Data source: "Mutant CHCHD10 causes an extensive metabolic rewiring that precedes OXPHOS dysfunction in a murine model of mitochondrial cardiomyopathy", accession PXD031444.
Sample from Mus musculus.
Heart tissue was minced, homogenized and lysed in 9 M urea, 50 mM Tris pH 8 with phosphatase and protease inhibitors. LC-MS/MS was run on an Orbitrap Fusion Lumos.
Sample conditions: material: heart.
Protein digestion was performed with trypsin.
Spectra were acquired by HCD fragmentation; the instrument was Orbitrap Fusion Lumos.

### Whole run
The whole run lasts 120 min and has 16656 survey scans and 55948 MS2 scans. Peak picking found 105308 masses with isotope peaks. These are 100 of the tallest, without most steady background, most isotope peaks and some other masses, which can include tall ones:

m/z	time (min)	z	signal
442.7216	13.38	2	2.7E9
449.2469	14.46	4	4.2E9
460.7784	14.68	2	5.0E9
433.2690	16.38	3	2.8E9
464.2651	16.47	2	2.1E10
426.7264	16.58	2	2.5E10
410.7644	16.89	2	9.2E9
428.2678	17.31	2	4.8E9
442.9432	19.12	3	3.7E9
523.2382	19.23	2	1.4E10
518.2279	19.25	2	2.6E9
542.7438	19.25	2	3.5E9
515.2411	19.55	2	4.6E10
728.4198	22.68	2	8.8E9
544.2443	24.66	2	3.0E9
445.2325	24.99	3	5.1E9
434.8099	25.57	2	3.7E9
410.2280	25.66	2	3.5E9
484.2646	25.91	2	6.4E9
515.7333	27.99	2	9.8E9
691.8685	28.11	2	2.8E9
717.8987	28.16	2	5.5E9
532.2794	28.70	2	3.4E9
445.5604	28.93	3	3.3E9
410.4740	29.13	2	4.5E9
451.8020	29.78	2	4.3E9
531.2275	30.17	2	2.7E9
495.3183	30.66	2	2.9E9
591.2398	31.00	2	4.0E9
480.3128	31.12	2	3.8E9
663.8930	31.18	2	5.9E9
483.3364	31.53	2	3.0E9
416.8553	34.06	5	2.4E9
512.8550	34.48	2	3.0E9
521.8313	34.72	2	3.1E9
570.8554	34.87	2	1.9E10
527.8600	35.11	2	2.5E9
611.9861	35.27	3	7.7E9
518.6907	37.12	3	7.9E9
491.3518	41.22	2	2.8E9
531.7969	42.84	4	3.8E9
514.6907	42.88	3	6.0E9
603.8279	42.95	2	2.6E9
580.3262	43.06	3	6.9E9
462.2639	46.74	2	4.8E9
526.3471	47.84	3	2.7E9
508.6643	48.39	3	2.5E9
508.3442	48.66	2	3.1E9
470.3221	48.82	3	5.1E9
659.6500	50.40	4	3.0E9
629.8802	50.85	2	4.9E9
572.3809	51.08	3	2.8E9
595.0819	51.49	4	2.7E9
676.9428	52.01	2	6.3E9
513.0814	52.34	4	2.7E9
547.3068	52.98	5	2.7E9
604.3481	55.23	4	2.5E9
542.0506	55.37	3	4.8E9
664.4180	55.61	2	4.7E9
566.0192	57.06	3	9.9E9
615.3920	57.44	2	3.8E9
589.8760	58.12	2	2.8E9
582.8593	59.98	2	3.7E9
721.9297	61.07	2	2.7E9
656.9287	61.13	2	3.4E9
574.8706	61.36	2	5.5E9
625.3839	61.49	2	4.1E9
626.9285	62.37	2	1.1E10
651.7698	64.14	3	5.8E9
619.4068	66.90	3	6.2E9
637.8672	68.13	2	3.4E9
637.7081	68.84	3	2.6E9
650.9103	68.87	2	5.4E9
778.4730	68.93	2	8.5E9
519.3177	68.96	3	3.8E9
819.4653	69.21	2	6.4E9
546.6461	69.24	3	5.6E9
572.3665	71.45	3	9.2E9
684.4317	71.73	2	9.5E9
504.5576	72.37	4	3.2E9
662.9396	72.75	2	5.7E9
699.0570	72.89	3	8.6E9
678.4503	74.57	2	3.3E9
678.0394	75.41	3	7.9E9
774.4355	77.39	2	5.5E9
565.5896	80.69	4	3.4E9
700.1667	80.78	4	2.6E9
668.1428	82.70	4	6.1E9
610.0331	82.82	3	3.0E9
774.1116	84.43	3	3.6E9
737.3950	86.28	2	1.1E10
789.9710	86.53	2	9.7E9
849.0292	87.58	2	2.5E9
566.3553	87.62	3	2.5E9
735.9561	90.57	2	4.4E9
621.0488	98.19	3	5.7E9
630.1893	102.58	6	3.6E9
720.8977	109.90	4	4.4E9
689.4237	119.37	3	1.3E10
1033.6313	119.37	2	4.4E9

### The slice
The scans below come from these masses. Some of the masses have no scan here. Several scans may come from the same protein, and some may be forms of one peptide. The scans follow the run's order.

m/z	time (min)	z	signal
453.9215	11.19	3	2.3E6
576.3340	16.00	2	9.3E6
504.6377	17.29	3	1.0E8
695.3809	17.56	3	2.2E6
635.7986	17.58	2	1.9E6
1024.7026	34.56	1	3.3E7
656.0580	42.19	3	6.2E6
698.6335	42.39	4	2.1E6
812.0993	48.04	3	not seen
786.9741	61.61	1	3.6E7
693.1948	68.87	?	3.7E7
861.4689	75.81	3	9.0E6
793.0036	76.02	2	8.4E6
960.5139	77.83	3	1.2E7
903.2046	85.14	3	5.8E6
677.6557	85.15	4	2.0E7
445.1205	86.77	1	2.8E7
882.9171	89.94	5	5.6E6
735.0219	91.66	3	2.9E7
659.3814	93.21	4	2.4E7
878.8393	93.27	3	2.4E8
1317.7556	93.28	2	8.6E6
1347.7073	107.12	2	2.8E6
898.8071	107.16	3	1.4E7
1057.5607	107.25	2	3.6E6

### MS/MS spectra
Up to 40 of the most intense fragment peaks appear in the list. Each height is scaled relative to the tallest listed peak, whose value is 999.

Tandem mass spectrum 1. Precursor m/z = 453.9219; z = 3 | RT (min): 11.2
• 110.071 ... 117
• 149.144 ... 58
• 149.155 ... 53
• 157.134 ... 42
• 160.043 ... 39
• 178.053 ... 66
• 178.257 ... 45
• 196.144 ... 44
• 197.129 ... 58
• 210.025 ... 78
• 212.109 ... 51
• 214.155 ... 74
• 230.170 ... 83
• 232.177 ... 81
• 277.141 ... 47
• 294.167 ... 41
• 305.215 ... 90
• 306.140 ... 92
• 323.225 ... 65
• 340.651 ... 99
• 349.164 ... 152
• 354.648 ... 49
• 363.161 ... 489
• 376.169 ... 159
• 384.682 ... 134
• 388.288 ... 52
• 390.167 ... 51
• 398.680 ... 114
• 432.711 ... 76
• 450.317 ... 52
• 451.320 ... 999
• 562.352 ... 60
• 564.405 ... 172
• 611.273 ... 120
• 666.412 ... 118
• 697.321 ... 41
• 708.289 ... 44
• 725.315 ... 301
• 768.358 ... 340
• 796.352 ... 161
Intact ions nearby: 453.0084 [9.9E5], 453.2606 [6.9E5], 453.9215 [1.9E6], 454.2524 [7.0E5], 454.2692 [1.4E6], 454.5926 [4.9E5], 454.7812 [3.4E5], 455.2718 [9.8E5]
Potential peptides:
#1 HREMGNAIK(tmtpro) 99%
Protein: Caveolae-associated protein 4 (Cavin4, A2AMM0)
Ions assigned: 110.071 Imm-H; 212.109 b3^2+; 277.141 b2-NH3; 294.167 b2; 305.215 cleaved tag; 306.140 b5^2+; 354.648 b6-NH3^2+; 363.161 b6^2+; 390.167 b7-NH3^2+; 398.680 b7^2+; 451.320 y1; 564.405 y2; 611.273 b5; 697.321 a6; 708.289 b6-NH3; 725.315 b6; 768.358 a7; 796.352 b7

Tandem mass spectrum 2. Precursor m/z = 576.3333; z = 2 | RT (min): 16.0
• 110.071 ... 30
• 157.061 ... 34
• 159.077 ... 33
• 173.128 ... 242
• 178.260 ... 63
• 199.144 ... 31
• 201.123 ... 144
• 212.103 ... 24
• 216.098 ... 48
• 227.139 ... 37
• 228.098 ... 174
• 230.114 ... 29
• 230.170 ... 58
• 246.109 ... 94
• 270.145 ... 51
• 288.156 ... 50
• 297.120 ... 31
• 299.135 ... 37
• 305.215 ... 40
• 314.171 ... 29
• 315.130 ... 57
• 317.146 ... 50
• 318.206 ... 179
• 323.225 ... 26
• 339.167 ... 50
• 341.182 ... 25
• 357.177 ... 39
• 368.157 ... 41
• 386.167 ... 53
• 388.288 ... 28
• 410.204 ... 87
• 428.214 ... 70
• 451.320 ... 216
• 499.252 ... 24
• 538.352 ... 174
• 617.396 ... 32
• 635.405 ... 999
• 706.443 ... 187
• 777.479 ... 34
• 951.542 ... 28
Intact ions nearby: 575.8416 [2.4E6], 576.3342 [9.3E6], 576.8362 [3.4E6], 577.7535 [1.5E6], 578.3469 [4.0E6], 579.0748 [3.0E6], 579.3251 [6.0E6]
Potential peptides:
#1 SISSAAPSK(tmtpro) 99%
Protein: Caveolae-associated protein 4 (Cavin4, A2AMM0)
Ions assigned: 159.077 SA internal; 173.128 a2; 201.123 b2; 212.103 SAA-H2O internal; 228.098 SSA-H2O internal; 230.114 SAA internal; 246.109 SSA internal; 270.145 b3-H2O; 288.156 b3; 305.215 cleaved tag; 317.146 SSAA internal; 357.177 b4-H2O; 428.214 b5-H2O; 451.320 y1; 499.252 b6-H2O; 538.352 y2; 617.396 y3-H2O; 635.405 y3; 706.443 y4; 777.479 y5; 951.542 y7

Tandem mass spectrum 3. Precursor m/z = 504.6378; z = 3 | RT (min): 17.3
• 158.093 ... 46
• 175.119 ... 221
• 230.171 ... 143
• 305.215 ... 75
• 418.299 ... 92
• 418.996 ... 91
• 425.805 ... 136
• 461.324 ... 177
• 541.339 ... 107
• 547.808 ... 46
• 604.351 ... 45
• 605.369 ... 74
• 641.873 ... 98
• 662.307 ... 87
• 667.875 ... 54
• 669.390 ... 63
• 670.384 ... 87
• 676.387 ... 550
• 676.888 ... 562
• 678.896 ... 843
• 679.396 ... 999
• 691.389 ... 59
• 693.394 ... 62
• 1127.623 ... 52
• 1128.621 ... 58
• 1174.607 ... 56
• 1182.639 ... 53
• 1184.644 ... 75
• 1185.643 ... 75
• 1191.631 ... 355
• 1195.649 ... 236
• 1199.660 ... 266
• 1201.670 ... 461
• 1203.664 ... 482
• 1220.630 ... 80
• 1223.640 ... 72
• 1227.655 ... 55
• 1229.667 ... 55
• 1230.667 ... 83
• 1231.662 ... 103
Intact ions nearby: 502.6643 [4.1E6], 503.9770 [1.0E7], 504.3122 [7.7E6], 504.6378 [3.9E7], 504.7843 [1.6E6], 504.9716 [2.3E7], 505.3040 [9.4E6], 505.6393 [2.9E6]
Potential peptides:
#1 (tmtpro)-LK(tmtpro)AC(cam)QQR 90%
Protein: NADH dehydrogenase [ubiquinone] 1 beta subcomplex subunit 10 (Ndufb10, Q9DCS9)
Ions assigned: 158.093 y1-NH3; 175.119 y1; 305.215 cleaved tag; 418.299 b1; 425.805 b2^2+; 461.324 b3^2+; 541.339 b4^2+; 547.808 y6^2+; 605.369 b5^2+; 662.307 y5

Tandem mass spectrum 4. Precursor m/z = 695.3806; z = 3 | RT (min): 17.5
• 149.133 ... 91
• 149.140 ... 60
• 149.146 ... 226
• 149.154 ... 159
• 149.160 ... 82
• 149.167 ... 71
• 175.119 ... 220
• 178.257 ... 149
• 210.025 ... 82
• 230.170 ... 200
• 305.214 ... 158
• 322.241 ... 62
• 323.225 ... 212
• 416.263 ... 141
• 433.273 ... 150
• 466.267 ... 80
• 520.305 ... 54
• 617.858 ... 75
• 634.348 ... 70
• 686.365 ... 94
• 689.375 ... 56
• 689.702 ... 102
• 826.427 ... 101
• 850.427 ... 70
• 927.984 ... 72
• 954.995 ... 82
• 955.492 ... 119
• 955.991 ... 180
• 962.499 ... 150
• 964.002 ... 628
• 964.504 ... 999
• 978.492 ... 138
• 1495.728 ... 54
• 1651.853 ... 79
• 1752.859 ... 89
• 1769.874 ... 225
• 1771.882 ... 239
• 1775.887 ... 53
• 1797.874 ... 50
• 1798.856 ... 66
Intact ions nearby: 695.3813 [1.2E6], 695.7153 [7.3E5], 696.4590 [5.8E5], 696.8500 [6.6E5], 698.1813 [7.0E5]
Potential peptides:
#1 (tmtpro)-QSNSEQEK(tmtpro)EQLR 99%
Protein: Inter-alpha-trypsin inhibitor heavy chain H5 (Itih5, Q8BJD1)
Ions assigned: 175.119 y1; 305.214 cleaved tag; 416.263 y3; 433.273 b1; 520.305 b2; 617.858 y7^2+; 634.348 b3; 689.375 parent-H2O^3+; 689.702 parent-NH3^3+; 826.427 y11^2+; 850.427 b5; 978.492 b6; 1651.853 y11

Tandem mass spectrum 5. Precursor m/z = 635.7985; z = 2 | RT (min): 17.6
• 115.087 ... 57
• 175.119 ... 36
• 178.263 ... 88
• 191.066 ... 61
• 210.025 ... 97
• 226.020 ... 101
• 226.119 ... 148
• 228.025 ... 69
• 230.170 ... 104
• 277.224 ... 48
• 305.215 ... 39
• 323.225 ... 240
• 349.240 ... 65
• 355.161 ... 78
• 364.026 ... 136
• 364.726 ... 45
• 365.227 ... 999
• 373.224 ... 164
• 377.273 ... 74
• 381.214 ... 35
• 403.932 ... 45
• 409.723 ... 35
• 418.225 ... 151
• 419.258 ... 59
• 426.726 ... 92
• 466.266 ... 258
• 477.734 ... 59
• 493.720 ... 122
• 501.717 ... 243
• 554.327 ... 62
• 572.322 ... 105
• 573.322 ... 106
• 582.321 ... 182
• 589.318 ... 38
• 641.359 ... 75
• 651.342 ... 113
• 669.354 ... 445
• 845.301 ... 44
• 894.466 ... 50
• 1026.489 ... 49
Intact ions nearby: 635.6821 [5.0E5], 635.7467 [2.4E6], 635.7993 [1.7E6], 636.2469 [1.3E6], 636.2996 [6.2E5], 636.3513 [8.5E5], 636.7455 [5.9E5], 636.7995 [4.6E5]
Potential peptides:
#1 (tmtpro)-GGYSPQEGGD 99%
Protein: Caveolae-associated protein 4 (Cavin4, A2AMM0)
Ions assigned: 191.066 y2; 305.215 cleaved tag; 419.258 b2; 554.327 a3; 582.321 b3; 641.359 a4; 651.342 b4-H2O; 669.354 b4; 894.466 b6

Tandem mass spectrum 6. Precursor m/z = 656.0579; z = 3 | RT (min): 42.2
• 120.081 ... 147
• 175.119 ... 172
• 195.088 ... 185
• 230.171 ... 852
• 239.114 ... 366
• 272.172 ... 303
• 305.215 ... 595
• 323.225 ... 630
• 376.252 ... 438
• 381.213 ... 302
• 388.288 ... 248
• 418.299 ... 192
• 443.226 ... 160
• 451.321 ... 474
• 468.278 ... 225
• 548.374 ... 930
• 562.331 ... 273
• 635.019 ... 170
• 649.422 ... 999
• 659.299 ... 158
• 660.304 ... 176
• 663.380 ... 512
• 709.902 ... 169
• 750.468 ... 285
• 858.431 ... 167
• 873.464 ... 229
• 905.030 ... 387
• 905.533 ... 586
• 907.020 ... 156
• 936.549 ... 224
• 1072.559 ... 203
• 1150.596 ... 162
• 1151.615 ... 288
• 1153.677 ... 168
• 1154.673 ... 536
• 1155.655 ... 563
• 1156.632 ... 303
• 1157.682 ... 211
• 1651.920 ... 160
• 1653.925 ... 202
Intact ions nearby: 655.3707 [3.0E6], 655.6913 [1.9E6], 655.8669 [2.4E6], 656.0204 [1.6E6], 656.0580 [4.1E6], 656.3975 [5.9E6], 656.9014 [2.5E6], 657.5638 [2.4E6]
Potential peptides:
#1 (tmtpro)-YGFGEAGK(tmtpro)PK(tmtpro) 90%
Protein: Peptidyl-prolyl cis-trans isomerase FKBP5 (Fkbp5, Q64378)
Ions assigned: 120.081 Imm-F; 305.215 cleaved tag; 451.321 y1; 468.278 b1; 548.374 y2; 709.902 b8^2+; 858.431 b5

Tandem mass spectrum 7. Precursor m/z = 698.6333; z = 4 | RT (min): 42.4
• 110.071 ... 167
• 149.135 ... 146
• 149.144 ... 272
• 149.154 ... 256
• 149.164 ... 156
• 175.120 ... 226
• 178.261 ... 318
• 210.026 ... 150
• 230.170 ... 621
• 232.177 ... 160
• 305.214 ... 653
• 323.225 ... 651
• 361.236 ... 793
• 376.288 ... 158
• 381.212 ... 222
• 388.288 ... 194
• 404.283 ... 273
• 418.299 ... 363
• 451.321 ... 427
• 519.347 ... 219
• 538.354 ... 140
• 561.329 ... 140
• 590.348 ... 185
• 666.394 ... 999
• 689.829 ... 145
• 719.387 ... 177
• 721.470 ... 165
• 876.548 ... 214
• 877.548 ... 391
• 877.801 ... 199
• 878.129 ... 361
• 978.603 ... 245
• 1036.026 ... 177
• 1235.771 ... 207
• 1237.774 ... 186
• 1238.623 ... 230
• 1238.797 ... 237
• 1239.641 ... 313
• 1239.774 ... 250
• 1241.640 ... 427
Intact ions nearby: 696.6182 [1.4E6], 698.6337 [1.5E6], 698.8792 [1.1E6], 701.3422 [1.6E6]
Potential peptides:
#1 (tmtpro)-VGEEFEEDNK(tmtpro)GLDNRK(tmtpro) 90%
Protein: Retinoid-binding protein 7 (Rbp7, Q9EPC5)
Ions assigned: 305.214 cleaved tag; 361.236 y3^2+; 376.288 a1; 404.283 b1; 451.321 y1; 590.348 b3; 719.387 b4; 721.470 y3; 1036.026 b13^2+

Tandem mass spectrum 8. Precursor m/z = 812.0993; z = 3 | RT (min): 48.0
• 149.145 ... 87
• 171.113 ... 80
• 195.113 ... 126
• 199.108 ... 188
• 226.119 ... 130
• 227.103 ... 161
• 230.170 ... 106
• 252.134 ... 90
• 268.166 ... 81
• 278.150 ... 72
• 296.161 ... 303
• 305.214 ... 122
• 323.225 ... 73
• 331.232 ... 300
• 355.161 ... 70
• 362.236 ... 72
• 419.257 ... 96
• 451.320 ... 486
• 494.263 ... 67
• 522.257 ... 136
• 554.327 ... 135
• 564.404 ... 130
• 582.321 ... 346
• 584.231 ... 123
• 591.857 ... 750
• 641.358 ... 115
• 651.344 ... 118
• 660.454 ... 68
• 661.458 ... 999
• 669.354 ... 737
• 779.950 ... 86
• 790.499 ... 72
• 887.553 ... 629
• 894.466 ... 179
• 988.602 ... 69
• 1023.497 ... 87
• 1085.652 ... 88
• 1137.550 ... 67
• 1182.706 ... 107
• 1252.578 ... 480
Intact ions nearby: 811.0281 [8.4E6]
Relative to scan 5, this peptide measures about 1163.69 Da heavier. The peaks in common include scan 5's b2, b3, b4 and b6.
Potential peptides:
#1 (tmtpro)-GGYSPQEGGDPPTPEPLK(tmtpro) 99%
Protein: Caveolae-associated protein 4 (Cavin4, A2AMM0)
Ions assigned: 171.113 PT-CO internal; 195.113 PP internal; 199.108 PT internal; 226.119 PQ internal; 227.103 PE internal; 278.150 PPT-H2O internal; 296.161 PPT internal; 305.214 cleaved tag; 331.232 y3^2+; 355.161 PQE internal; 362.236 b1; 419.257 b2; 451.320 y1; 522.257 PPTPE internal; 554.327 a3; 564.404 y2; 582.321 b3; 584.231 PQEGGD internal; 591.857 y8^2+; 641.358 a4; 651.344 b4-H2O; 661.458 y3; 669.354 b4; 790.499 y4; 887.553 y5; 894.466 b6; 988.602 y6; 1085.652 y7; 1137.550 b9; 1182.706 y8; 1252.578 b10

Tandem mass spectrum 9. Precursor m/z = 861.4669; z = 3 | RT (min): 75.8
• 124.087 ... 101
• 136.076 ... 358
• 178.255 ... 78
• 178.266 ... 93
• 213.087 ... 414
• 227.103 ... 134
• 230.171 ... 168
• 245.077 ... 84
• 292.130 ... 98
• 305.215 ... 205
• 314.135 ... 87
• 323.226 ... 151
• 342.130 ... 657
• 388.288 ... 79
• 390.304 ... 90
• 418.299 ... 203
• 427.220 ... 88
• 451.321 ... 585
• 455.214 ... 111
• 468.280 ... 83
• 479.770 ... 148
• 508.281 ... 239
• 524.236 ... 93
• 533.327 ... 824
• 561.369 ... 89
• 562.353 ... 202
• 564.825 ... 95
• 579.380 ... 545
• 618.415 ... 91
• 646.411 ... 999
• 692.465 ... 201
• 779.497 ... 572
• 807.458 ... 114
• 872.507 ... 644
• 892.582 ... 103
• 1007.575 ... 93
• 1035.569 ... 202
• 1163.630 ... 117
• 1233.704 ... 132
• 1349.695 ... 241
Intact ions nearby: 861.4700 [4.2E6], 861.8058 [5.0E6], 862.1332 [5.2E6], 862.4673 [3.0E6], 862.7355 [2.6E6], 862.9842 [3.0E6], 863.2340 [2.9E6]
Potential peptides:
#1 (tmtpro)-IDLPEYQGEPDEISIQK(tmtpro) 99%
Protein: Inosine triphosphate pyrophosphatase (Itpa, Q9D892)
Ions assigned: 136.076 Imm-Y; 213.087 PD internal; 227.103 PE internal; 245.077 DE internal; 292.130 YQ internal; 305.215 cleaved tag; 342.130 EPD internal; 390.304 a1; 418.299 b1; 451.321 y1; 455.214 DLPE internal; 533.327 b2; 561.369 y2-H2O; 562.353 y2-NH3; 579.380 y2; 618.415 a3; 646.411 b3; 692.465 y3; 779.497 y4; 872.507 b5; 892.582 y5; 1007.575 a6; 1035.569 b6; 1163.630 b7; 1233.704 y8; 1349.695 b9

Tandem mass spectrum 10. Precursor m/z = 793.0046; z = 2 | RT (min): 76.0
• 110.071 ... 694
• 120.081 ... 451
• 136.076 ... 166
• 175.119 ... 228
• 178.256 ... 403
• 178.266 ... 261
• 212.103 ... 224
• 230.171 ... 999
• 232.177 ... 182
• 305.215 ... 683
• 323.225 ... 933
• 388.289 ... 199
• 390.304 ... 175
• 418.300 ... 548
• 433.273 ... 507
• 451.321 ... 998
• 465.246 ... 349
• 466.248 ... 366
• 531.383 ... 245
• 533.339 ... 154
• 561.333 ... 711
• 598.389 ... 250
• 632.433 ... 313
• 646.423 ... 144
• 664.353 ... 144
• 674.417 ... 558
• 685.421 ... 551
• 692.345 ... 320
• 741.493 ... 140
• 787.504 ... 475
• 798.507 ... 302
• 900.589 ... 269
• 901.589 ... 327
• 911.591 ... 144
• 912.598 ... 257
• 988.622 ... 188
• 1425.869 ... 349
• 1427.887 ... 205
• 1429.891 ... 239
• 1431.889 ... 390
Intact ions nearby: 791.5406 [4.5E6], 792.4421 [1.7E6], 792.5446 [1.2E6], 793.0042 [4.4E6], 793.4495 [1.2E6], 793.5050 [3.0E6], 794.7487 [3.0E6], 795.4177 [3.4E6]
Potential peptides:
#1 (tmtpro)-QQILLSFK(tmtpro) 99%
Protein: Annexin A11 (Anxa11, P97384)
Ions assigned: 120.081 Imm-F; 305.215 cleaved tag; 433.273 b1; 451.321 y1; 533.339 a2; 561.333 b2; 598.389 y2; 646.423 a3; 674.417 b3; 685.421 y3; 787.504 b4; 798.507 y4; 900.589 b5; 911.591 y5

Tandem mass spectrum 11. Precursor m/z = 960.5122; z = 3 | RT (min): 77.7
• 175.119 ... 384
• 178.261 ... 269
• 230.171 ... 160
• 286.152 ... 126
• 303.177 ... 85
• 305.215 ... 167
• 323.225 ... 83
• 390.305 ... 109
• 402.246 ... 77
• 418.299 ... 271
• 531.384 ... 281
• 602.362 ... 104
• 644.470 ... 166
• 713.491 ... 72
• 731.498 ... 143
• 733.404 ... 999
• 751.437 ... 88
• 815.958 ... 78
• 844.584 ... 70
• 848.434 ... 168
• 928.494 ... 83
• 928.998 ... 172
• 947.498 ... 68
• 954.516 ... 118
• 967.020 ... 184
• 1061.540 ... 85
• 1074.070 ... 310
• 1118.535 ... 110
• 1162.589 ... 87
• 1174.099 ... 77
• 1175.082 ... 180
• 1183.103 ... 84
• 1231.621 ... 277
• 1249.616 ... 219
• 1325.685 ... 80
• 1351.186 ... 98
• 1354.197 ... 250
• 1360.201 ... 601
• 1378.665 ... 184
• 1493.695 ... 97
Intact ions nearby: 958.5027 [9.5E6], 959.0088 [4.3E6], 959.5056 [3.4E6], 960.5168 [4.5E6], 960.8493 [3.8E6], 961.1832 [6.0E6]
Potential peptides:
#1 (tmtpro)-LLISLSQGNRDESTNVDMSLVQR 99%
Protein: Annexin A11 (Anxa11, P97384)
Ions assigned: 175.119 y1; 286.152 y2-NH3; 303.177 y2; 305.215 cleaved tag; 390.305 a1; 402.246 y3; 418.299 b1; 531.384 b2; 602.362 y5; 644.470 b3; 713.491 b4-H2O; 731.498 b4; 733.404 y6; 751.437 b11^2+; 815.958 b12^2+; 844.584 b5; 848.434 y7; 947.498 y8; 954.516 parent-H2O^3+; 967.020 b15^2+; 1061.540 y9; 1074.070 b17^2+; 1118.535 y20^2+; 1162.589 y10; 1174.099 b19-H2O^2+; 1175.082 y21^2+; 1183.103 b19^2+; 1231.621 y22^2+; 1249.616 y11; 1378.665 y12; 1493.695 y13

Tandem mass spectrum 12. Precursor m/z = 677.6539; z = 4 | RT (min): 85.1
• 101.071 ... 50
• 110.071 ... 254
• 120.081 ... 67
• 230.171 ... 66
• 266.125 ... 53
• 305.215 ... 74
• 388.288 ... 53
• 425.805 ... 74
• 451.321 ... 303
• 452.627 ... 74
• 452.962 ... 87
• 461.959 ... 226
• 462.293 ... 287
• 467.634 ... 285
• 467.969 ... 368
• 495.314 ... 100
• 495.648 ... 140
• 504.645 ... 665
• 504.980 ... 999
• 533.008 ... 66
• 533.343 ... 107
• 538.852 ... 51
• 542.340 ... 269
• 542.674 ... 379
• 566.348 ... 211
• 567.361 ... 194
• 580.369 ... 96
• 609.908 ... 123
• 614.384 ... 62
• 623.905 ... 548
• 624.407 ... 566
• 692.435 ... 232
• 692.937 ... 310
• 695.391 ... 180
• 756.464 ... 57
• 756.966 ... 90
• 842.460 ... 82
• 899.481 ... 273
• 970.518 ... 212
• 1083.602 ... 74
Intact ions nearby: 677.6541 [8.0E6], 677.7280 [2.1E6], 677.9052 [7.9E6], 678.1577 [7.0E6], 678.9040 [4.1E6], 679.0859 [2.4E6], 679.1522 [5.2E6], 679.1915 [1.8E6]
Potential peptides:
#1 (tmtpro)-LK(tmtpro)PEGLHQLLAGFEDK(tmtpro) 99%
Protein: Inosine triphosphate pyrophosphatase (Itpa, Q9D892)
Ions assigned: 101.071 Imm-Q; 110.071 Imm-H; 120.081 Imm-F; 266.125 HQ internal; 305.215 cleaved tag; 425.805 b2^2+; 451.321 y1; 461.959 b7^3+; 462.293 b7^3+ iso1; 504.645 b8^3+; 504.980 b8^3+ iso1; 538.852 b4^2+; 542.340 b9^3+; 542.674 b9^3+ iso1; 566.348 y2; 567.361 b5^2+; 623.905 b6^2+; 624.407 b6^2+ iso1; 692.435 b7^2+; 692.937 b7^2+ iso1; 695.391 y3; 756.464 b8^2+; 756.966 b8^2+ iso1; 842.460 y4; 899.481 y5; 970.518 y6; 1083.602 y7

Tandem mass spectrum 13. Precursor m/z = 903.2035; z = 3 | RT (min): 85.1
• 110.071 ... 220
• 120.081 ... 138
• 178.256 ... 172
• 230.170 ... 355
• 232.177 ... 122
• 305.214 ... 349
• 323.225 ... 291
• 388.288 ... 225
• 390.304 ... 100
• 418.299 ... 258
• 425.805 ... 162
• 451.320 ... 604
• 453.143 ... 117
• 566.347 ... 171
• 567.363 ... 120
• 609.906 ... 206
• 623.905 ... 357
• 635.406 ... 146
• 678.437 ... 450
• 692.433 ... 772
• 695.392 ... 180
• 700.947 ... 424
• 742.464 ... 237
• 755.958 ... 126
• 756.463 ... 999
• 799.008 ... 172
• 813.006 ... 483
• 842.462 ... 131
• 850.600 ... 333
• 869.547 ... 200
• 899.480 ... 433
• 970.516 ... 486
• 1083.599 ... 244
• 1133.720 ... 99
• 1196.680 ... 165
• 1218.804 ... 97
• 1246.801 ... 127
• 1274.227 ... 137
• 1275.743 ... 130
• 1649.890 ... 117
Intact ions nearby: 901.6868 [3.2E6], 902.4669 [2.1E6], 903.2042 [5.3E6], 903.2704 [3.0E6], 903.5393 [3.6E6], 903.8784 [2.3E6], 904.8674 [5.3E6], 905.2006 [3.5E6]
The same neutral mass as scan 12, in a different charge state and at about the same time. Shared peaks include that scan's b8^2+, y1, y2, y3, y4, y5, y6 and y7.
Potential peptides:
#1 (tmtpro)-LK(tmtpro)PEGLHQLLAGFEDK(tmtpro) 99%
Protein: Inosine triphosphate pyrophosphatase (Itpa, Q9D892)
Ions assigned: 110.071 Imm-H; 120.081 Imm-F; 305.214 cleaved tag; 390.304 a1; 418.299 b1; 425.805 b2^2+; 451.320 y1; 566.347 y2; 567.363 b5^2+; 623.905 b6^2+; 692.433 b7^2+; 695.392 y3; 756.463 b8^2+; 813.006 b9^2+; 842.462 y4; 850.600 b2; 869.547 b10^2+; 899.480 y5; 970.516 y6; 1083.599 y7; 1133.720 b5; 1196.680 y8; 1218.804 a6; 1246.801 b6

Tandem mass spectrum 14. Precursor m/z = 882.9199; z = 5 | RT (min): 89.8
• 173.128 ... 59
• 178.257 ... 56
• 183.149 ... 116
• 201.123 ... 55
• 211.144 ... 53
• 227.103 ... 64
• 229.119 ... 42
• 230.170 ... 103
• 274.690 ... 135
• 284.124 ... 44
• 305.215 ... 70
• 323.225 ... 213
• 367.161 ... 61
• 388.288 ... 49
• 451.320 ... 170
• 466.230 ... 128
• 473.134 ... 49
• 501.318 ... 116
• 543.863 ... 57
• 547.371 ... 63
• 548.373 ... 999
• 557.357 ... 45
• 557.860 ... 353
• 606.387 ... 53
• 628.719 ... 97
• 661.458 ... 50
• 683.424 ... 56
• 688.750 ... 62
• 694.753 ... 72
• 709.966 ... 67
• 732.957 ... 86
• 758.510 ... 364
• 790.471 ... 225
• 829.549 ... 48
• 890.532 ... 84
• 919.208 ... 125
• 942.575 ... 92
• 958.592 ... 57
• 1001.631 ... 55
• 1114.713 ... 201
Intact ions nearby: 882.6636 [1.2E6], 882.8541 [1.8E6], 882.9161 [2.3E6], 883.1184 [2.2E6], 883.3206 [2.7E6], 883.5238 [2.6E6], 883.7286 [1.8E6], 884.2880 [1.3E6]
Potential peptides: unassigned

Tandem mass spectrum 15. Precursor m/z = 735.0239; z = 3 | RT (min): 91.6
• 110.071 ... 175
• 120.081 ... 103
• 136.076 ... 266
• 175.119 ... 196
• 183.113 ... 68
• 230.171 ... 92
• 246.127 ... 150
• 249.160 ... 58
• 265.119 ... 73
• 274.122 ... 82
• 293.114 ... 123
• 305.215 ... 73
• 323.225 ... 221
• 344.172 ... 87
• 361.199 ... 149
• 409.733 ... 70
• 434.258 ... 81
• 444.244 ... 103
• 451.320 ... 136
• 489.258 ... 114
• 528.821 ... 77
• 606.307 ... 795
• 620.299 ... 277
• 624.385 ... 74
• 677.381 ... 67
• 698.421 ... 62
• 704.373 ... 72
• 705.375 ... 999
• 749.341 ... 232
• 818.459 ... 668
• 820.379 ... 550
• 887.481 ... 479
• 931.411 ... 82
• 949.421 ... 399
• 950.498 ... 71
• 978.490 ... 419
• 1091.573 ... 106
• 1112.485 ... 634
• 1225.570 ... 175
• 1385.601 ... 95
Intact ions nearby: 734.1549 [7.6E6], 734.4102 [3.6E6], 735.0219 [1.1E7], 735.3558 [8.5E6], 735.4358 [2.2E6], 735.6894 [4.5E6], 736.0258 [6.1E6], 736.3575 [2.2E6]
Potential peptides:
#1 (tmtpro)-EGDVLC(cam)IYEAEMQWR 99%
Protein: NADH dehydrogenase [ubiquinone] 1 beta subcomplex subunit 10 (Ndufb10, Q9DCS9)
Ions assigned: 136.076 Imm-Y; 175.119 y1; 246.127 LC(cam)-CO internal; 265.119 YE-CO internal; 274.122 LC(cam) internal; 293.114 YE internal; 305.215 cleaved tag; 344.172 y2-NH3; 361.199 y2; 434.258 b1; 489.258 y3; 606.307 b3; 620.299 y4; 677.381 a4; 705.375 b4; 749.341 y5; 818.459 b5; 820.379 y6; 931.411 y7-H2O; 949.421 y7; 950.498 a6; 978.490 b6; 1091.573 b7; 1112.485 y8; 1225.570 y9; 1385.601 y10

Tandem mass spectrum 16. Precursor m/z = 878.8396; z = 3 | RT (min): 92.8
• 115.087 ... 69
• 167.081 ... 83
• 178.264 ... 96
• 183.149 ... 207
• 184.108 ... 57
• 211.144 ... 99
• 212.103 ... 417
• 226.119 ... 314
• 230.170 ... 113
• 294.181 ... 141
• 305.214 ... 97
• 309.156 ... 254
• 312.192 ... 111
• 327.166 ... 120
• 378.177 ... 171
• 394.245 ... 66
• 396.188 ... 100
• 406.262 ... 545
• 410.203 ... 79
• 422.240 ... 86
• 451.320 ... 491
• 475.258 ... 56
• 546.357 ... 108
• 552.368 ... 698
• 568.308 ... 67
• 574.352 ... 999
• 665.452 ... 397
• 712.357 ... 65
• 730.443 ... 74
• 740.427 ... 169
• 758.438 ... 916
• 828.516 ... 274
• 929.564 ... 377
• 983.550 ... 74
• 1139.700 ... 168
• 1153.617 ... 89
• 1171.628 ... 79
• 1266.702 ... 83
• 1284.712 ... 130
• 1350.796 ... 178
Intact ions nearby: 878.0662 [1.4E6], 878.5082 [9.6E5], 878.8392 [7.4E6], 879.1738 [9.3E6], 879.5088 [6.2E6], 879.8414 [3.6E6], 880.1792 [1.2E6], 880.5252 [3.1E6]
Potential peptides:
#1 (tmtpro)-TPAPSPQTSLPNPITYLTK(tmtpro) 99%
Protein: NADH dehydrogenase [ubiquinone] 1 beta subcomplex subunit 10 (Ndufb10, Q9DCS9)
Ions assigned: 183.149 LP-CO internal; 184.108 PN-CO internal; 211.144 LP internal; 212.103 PN internal; 226.119 PQ internal; 294.181 PIT-H2O internal; 305.214 cleaved tag; 309.156 PNP internal; 312.192 PIT internal; 327.166 PQT internal; 406.262 b1; 410.203 PSPQ internal; 422.240 LPNP internal; 451.320 y1; 475.258 PITY internal; 546.357 a3; 552.368 y2; 574.352 b3; 665.452 y3; 730.443 a5; 740.427 b5-H2O; 758.438 b5; 828.516 y4; 929.564 y5; 983.550 b7; 1139.700 y7; 1153.617 b9-H2O; 1171.628 b9; 1266.702 b10-H2O; 1284.712 b10; 1350.796 y9

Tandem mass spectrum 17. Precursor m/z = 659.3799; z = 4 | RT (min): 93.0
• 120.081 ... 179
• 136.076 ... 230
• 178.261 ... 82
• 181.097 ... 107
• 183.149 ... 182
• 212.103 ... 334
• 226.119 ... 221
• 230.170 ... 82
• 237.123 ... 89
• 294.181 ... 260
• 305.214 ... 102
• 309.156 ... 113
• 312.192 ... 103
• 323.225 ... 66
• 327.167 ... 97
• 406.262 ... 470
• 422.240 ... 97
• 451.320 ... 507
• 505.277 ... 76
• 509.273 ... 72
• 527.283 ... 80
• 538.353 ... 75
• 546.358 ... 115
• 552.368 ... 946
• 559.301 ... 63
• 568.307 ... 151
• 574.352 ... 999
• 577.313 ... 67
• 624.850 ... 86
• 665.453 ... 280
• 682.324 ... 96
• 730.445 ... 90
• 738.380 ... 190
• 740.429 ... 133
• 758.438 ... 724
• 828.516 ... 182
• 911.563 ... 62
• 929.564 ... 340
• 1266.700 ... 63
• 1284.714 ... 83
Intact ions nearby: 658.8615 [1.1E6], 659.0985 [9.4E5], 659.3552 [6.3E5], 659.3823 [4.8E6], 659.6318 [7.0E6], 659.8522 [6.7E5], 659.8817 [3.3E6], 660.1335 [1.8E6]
The same neutral mass as scan 16, in a different charge state and at about the same time. The peaks in common include scan 16's b3, b5, b10, y1, y2, y3, y4 and y5.
Potential peptides:
#1 (tmtpro)-TPAPSPQTSLPNPITYLTK(tmtpro) 99%
Protein: NADH dehydrogenase [ubiquinone] 1 beta subcomplex subunit 10 (Ndufb10, Q9DCS9)
Ions assigned: 136.076 Imm-Y; 212.103 PN internal; 226.119 PQ internal; 294.181 PIT-H2O internal; 305.214 cleaved tag; 309.156 PNP internal; 312.192 PIT internal; 327.167 PQT internal; 406.262 b1; 422.240 LPNP internal; 451.320 y1; 527.283 PQTSL internal; 546.358 a3; 552.368 y2; 574.352 b3; 665.453 y3; 730.445 a5; 740.429 b5-H2O; 758.438 b5; 828.516 y4; 929.564 y5; 1266.700 b10-H2O; 1284.714 b10

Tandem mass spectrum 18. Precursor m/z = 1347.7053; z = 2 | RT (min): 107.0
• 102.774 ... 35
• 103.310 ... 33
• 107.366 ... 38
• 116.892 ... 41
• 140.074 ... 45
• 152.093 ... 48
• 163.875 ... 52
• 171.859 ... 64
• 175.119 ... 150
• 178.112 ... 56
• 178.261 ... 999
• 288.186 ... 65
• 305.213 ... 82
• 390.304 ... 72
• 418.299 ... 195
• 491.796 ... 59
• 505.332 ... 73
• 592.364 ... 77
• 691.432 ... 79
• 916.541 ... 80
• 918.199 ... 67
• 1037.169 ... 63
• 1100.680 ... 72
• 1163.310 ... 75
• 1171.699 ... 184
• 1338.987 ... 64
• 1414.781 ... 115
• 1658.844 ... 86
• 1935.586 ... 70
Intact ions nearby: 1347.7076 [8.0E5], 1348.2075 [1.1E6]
Potential peptides:
#1 (tmtpro)-LSSVTEDEDQDAALTIVTVLDR 90%
Protein: Caveolae-associated protein 4 (Cavin4, A2AMM0)
Ions assigned: 175.119 y1; 305.213 cleaved tag; 390.304 a1; 418.299 b1; 505.332 b2; 592.364 b3; 691.432 b4; 916.541 y8; 1100.680 y10; 1171.699 y11; 1414.781 y13; 1658.844 y15

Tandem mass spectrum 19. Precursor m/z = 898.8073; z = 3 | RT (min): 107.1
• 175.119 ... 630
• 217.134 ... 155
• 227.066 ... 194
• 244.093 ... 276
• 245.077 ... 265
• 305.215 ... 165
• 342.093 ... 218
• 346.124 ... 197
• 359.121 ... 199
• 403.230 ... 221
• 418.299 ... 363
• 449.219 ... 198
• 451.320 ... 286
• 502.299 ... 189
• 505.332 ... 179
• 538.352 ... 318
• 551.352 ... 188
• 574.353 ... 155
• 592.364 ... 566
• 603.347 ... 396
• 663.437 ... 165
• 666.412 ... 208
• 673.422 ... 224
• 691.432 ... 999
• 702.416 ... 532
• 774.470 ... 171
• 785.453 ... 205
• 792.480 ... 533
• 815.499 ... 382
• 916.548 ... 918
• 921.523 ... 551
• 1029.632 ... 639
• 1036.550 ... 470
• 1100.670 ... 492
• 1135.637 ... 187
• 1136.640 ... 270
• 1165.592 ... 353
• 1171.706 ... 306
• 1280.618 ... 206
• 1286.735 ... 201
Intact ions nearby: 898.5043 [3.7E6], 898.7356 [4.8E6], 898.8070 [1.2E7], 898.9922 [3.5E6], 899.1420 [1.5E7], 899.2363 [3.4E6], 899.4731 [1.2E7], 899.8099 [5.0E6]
Same neutral mass as scan 18, in a different charge state and at about the same time. Recurring here: that scan's b1, b2, b3, b4, y1, y8, y10 and y11.
Potential peptides:
#1 (tmtpro)-LSSVTEDEDQDAALTIVTVLDR 99%
Protein: Caveolae-associated protein 4 (Cavin4, A2AMM0)
Ions assigned: 175.119 y1; 227.066 ED-H2O internal; 244.093 DQ internal; 245.077 ED internal; 305.215 cleaved tag; 346.124 TED internal; 359.121 DQD internal; 403.230 y3; 418.299 b1; 502.299 y4; 505.332 b2; 574.353 b3-H2O; 592.364 b3; 603.347 y5; 663.437 a4; 673.422 b4-H2O; 691.432 b4; 702.416 y6; 774.470 b5-H2O; 792.480 b5; 815.499 y7; 916.548 y8; 921.523 b6; 1029.632 y9; 1036.550 b7; 1100.670 y10; 1165.592 b8; 1171.706 y11; 1280.618 b9; 1286.735 y12

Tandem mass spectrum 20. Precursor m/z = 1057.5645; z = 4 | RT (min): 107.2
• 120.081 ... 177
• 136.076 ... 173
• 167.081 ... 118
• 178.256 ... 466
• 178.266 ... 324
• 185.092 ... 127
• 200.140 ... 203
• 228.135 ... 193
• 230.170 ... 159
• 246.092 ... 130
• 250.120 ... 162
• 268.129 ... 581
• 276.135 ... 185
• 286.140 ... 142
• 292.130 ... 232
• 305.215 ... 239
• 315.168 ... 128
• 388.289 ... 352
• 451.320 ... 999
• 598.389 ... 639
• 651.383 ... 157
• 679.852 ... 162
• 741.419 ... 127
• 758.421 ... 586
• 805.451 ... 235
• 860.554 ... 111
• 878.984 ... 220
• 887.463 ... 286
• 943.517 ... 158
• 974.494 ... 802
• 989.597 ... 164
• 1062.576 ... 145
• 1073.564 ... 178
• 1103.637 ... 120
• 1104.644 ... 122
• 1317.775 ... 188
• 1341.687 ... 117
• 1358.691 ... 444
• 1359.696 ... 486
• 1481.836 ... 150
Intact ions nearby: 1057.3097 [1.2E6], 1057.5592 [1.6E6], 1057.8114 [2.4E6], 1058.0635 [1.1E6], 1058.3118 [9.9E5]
Potential peptides: not identified

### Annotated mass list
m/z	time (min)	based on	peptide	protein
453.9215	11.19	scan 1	HREMGNAIK(tmtpro)	Cavin4
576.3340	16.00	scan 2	SISSAAPSK(tmtpro)	Cavin4
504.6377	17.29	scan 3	(tmtpro)-LK(tmtpro)AC(cam)QQR	Ndufb10
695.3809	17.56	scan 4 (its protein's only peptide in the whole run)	(tmtpro)-QSNSEQEK(tmtpro)EQLR	Itih5 (rests on one peptide)
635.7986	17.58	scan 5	(tmtpro)-GGYSPQEGGD	Cavin4
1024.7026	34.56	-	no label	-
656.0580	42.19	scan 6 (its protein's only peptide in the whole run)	(tmtpro)-YGFGEAGK(tmtpro)PK(tmtpro)	Fkbp5 (rests on one peptide)
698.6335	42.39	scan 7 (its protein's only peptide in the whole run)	(tmtpro)-VGEEFEEDNK(tmtpro)GLDNRK(tmtpro)	Rbp7 (rests on one peptide)
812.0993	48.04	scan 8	(tmtpro)-GGYSPQEGGDPPTPEPLK(tmtpro)	Cavin4
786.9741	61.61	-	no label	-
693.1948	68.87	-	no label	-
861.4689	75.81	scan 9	(tmtpro)-IDLPEYQGEPDEISIQK(tmtpro)	Itpa
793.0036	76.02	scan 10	(tmtpro)-QQILLSFK(tmtpro)	Anxa11
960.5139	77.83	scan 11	(tmtpro)-LLISLSQGNRDESTNVDMSLVQR	Anxa11
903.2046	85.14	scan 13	(tmtpro)-LK(tmtpro)PEGLHQLLAGFEDK(tmtpro)	Itpa
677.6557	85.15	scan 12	(tmtpro)-LK(tmtpro)PEGLHQLLAGFEDK(tmtpro)	Itpa
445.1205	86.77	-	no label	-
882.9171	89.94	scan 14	no label	-
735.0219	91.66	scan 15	(tmtpro)-EGDVLC(cam)IYEAEMQWR	Ndufb10
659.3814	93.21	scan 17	(tmtpro)-TPAPSPQTSLPNPITYLTK(tmtpro)	Ndufb10
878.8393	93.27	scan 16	(tmtpro)-TPAPSPQTSLPNPITYLTK(tmtpro)	Ndufb10
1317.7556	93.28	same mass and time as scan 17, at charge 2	(tmtpro)-TPAPSPQTSLPNPITYLTK(tmtpro)	Ndufb10
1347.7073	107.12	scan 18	(tmtpro)-LSSVTEDEDQDAALTIVTVLDR	Cavin4
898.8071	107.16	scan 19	(tmtpro)-LSSVTEDEDQDAALTIVTVLDR	Cavin4
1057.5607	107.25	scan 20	no label	-

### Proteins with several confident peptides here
- Scans 1, 2, 5, 8, 18 and 19: 5 peptides of Caveolae-associated protein 4 (Cavin4, A2AMM0). These scans cover residues 18-39, 58-66, 257-265 and 322-339 of its 362 residues.
- Scans 3, 15, 16 and 17: 3 peptides of NADH dehydrogenase [ubiquinone] 1 beta subcomplex subunit 10 (Ndufb10, Q9DCS9). These scans cover residues 17-35, 79-93 and 110-116 of its 176 residues.
- Scans 9, 12 and 13: 2 peptides of Inosine triphosphate pyrophosphatase (Itpa, Q9D892). These scans cover residues 40-56 and 95-110 of its 198 residues.
- Scans 10 and 11: 2 peptides of Annexin A11 (Anxa11, P97384). These scans cover residues 234-241 and 335-357 of its 503 residues.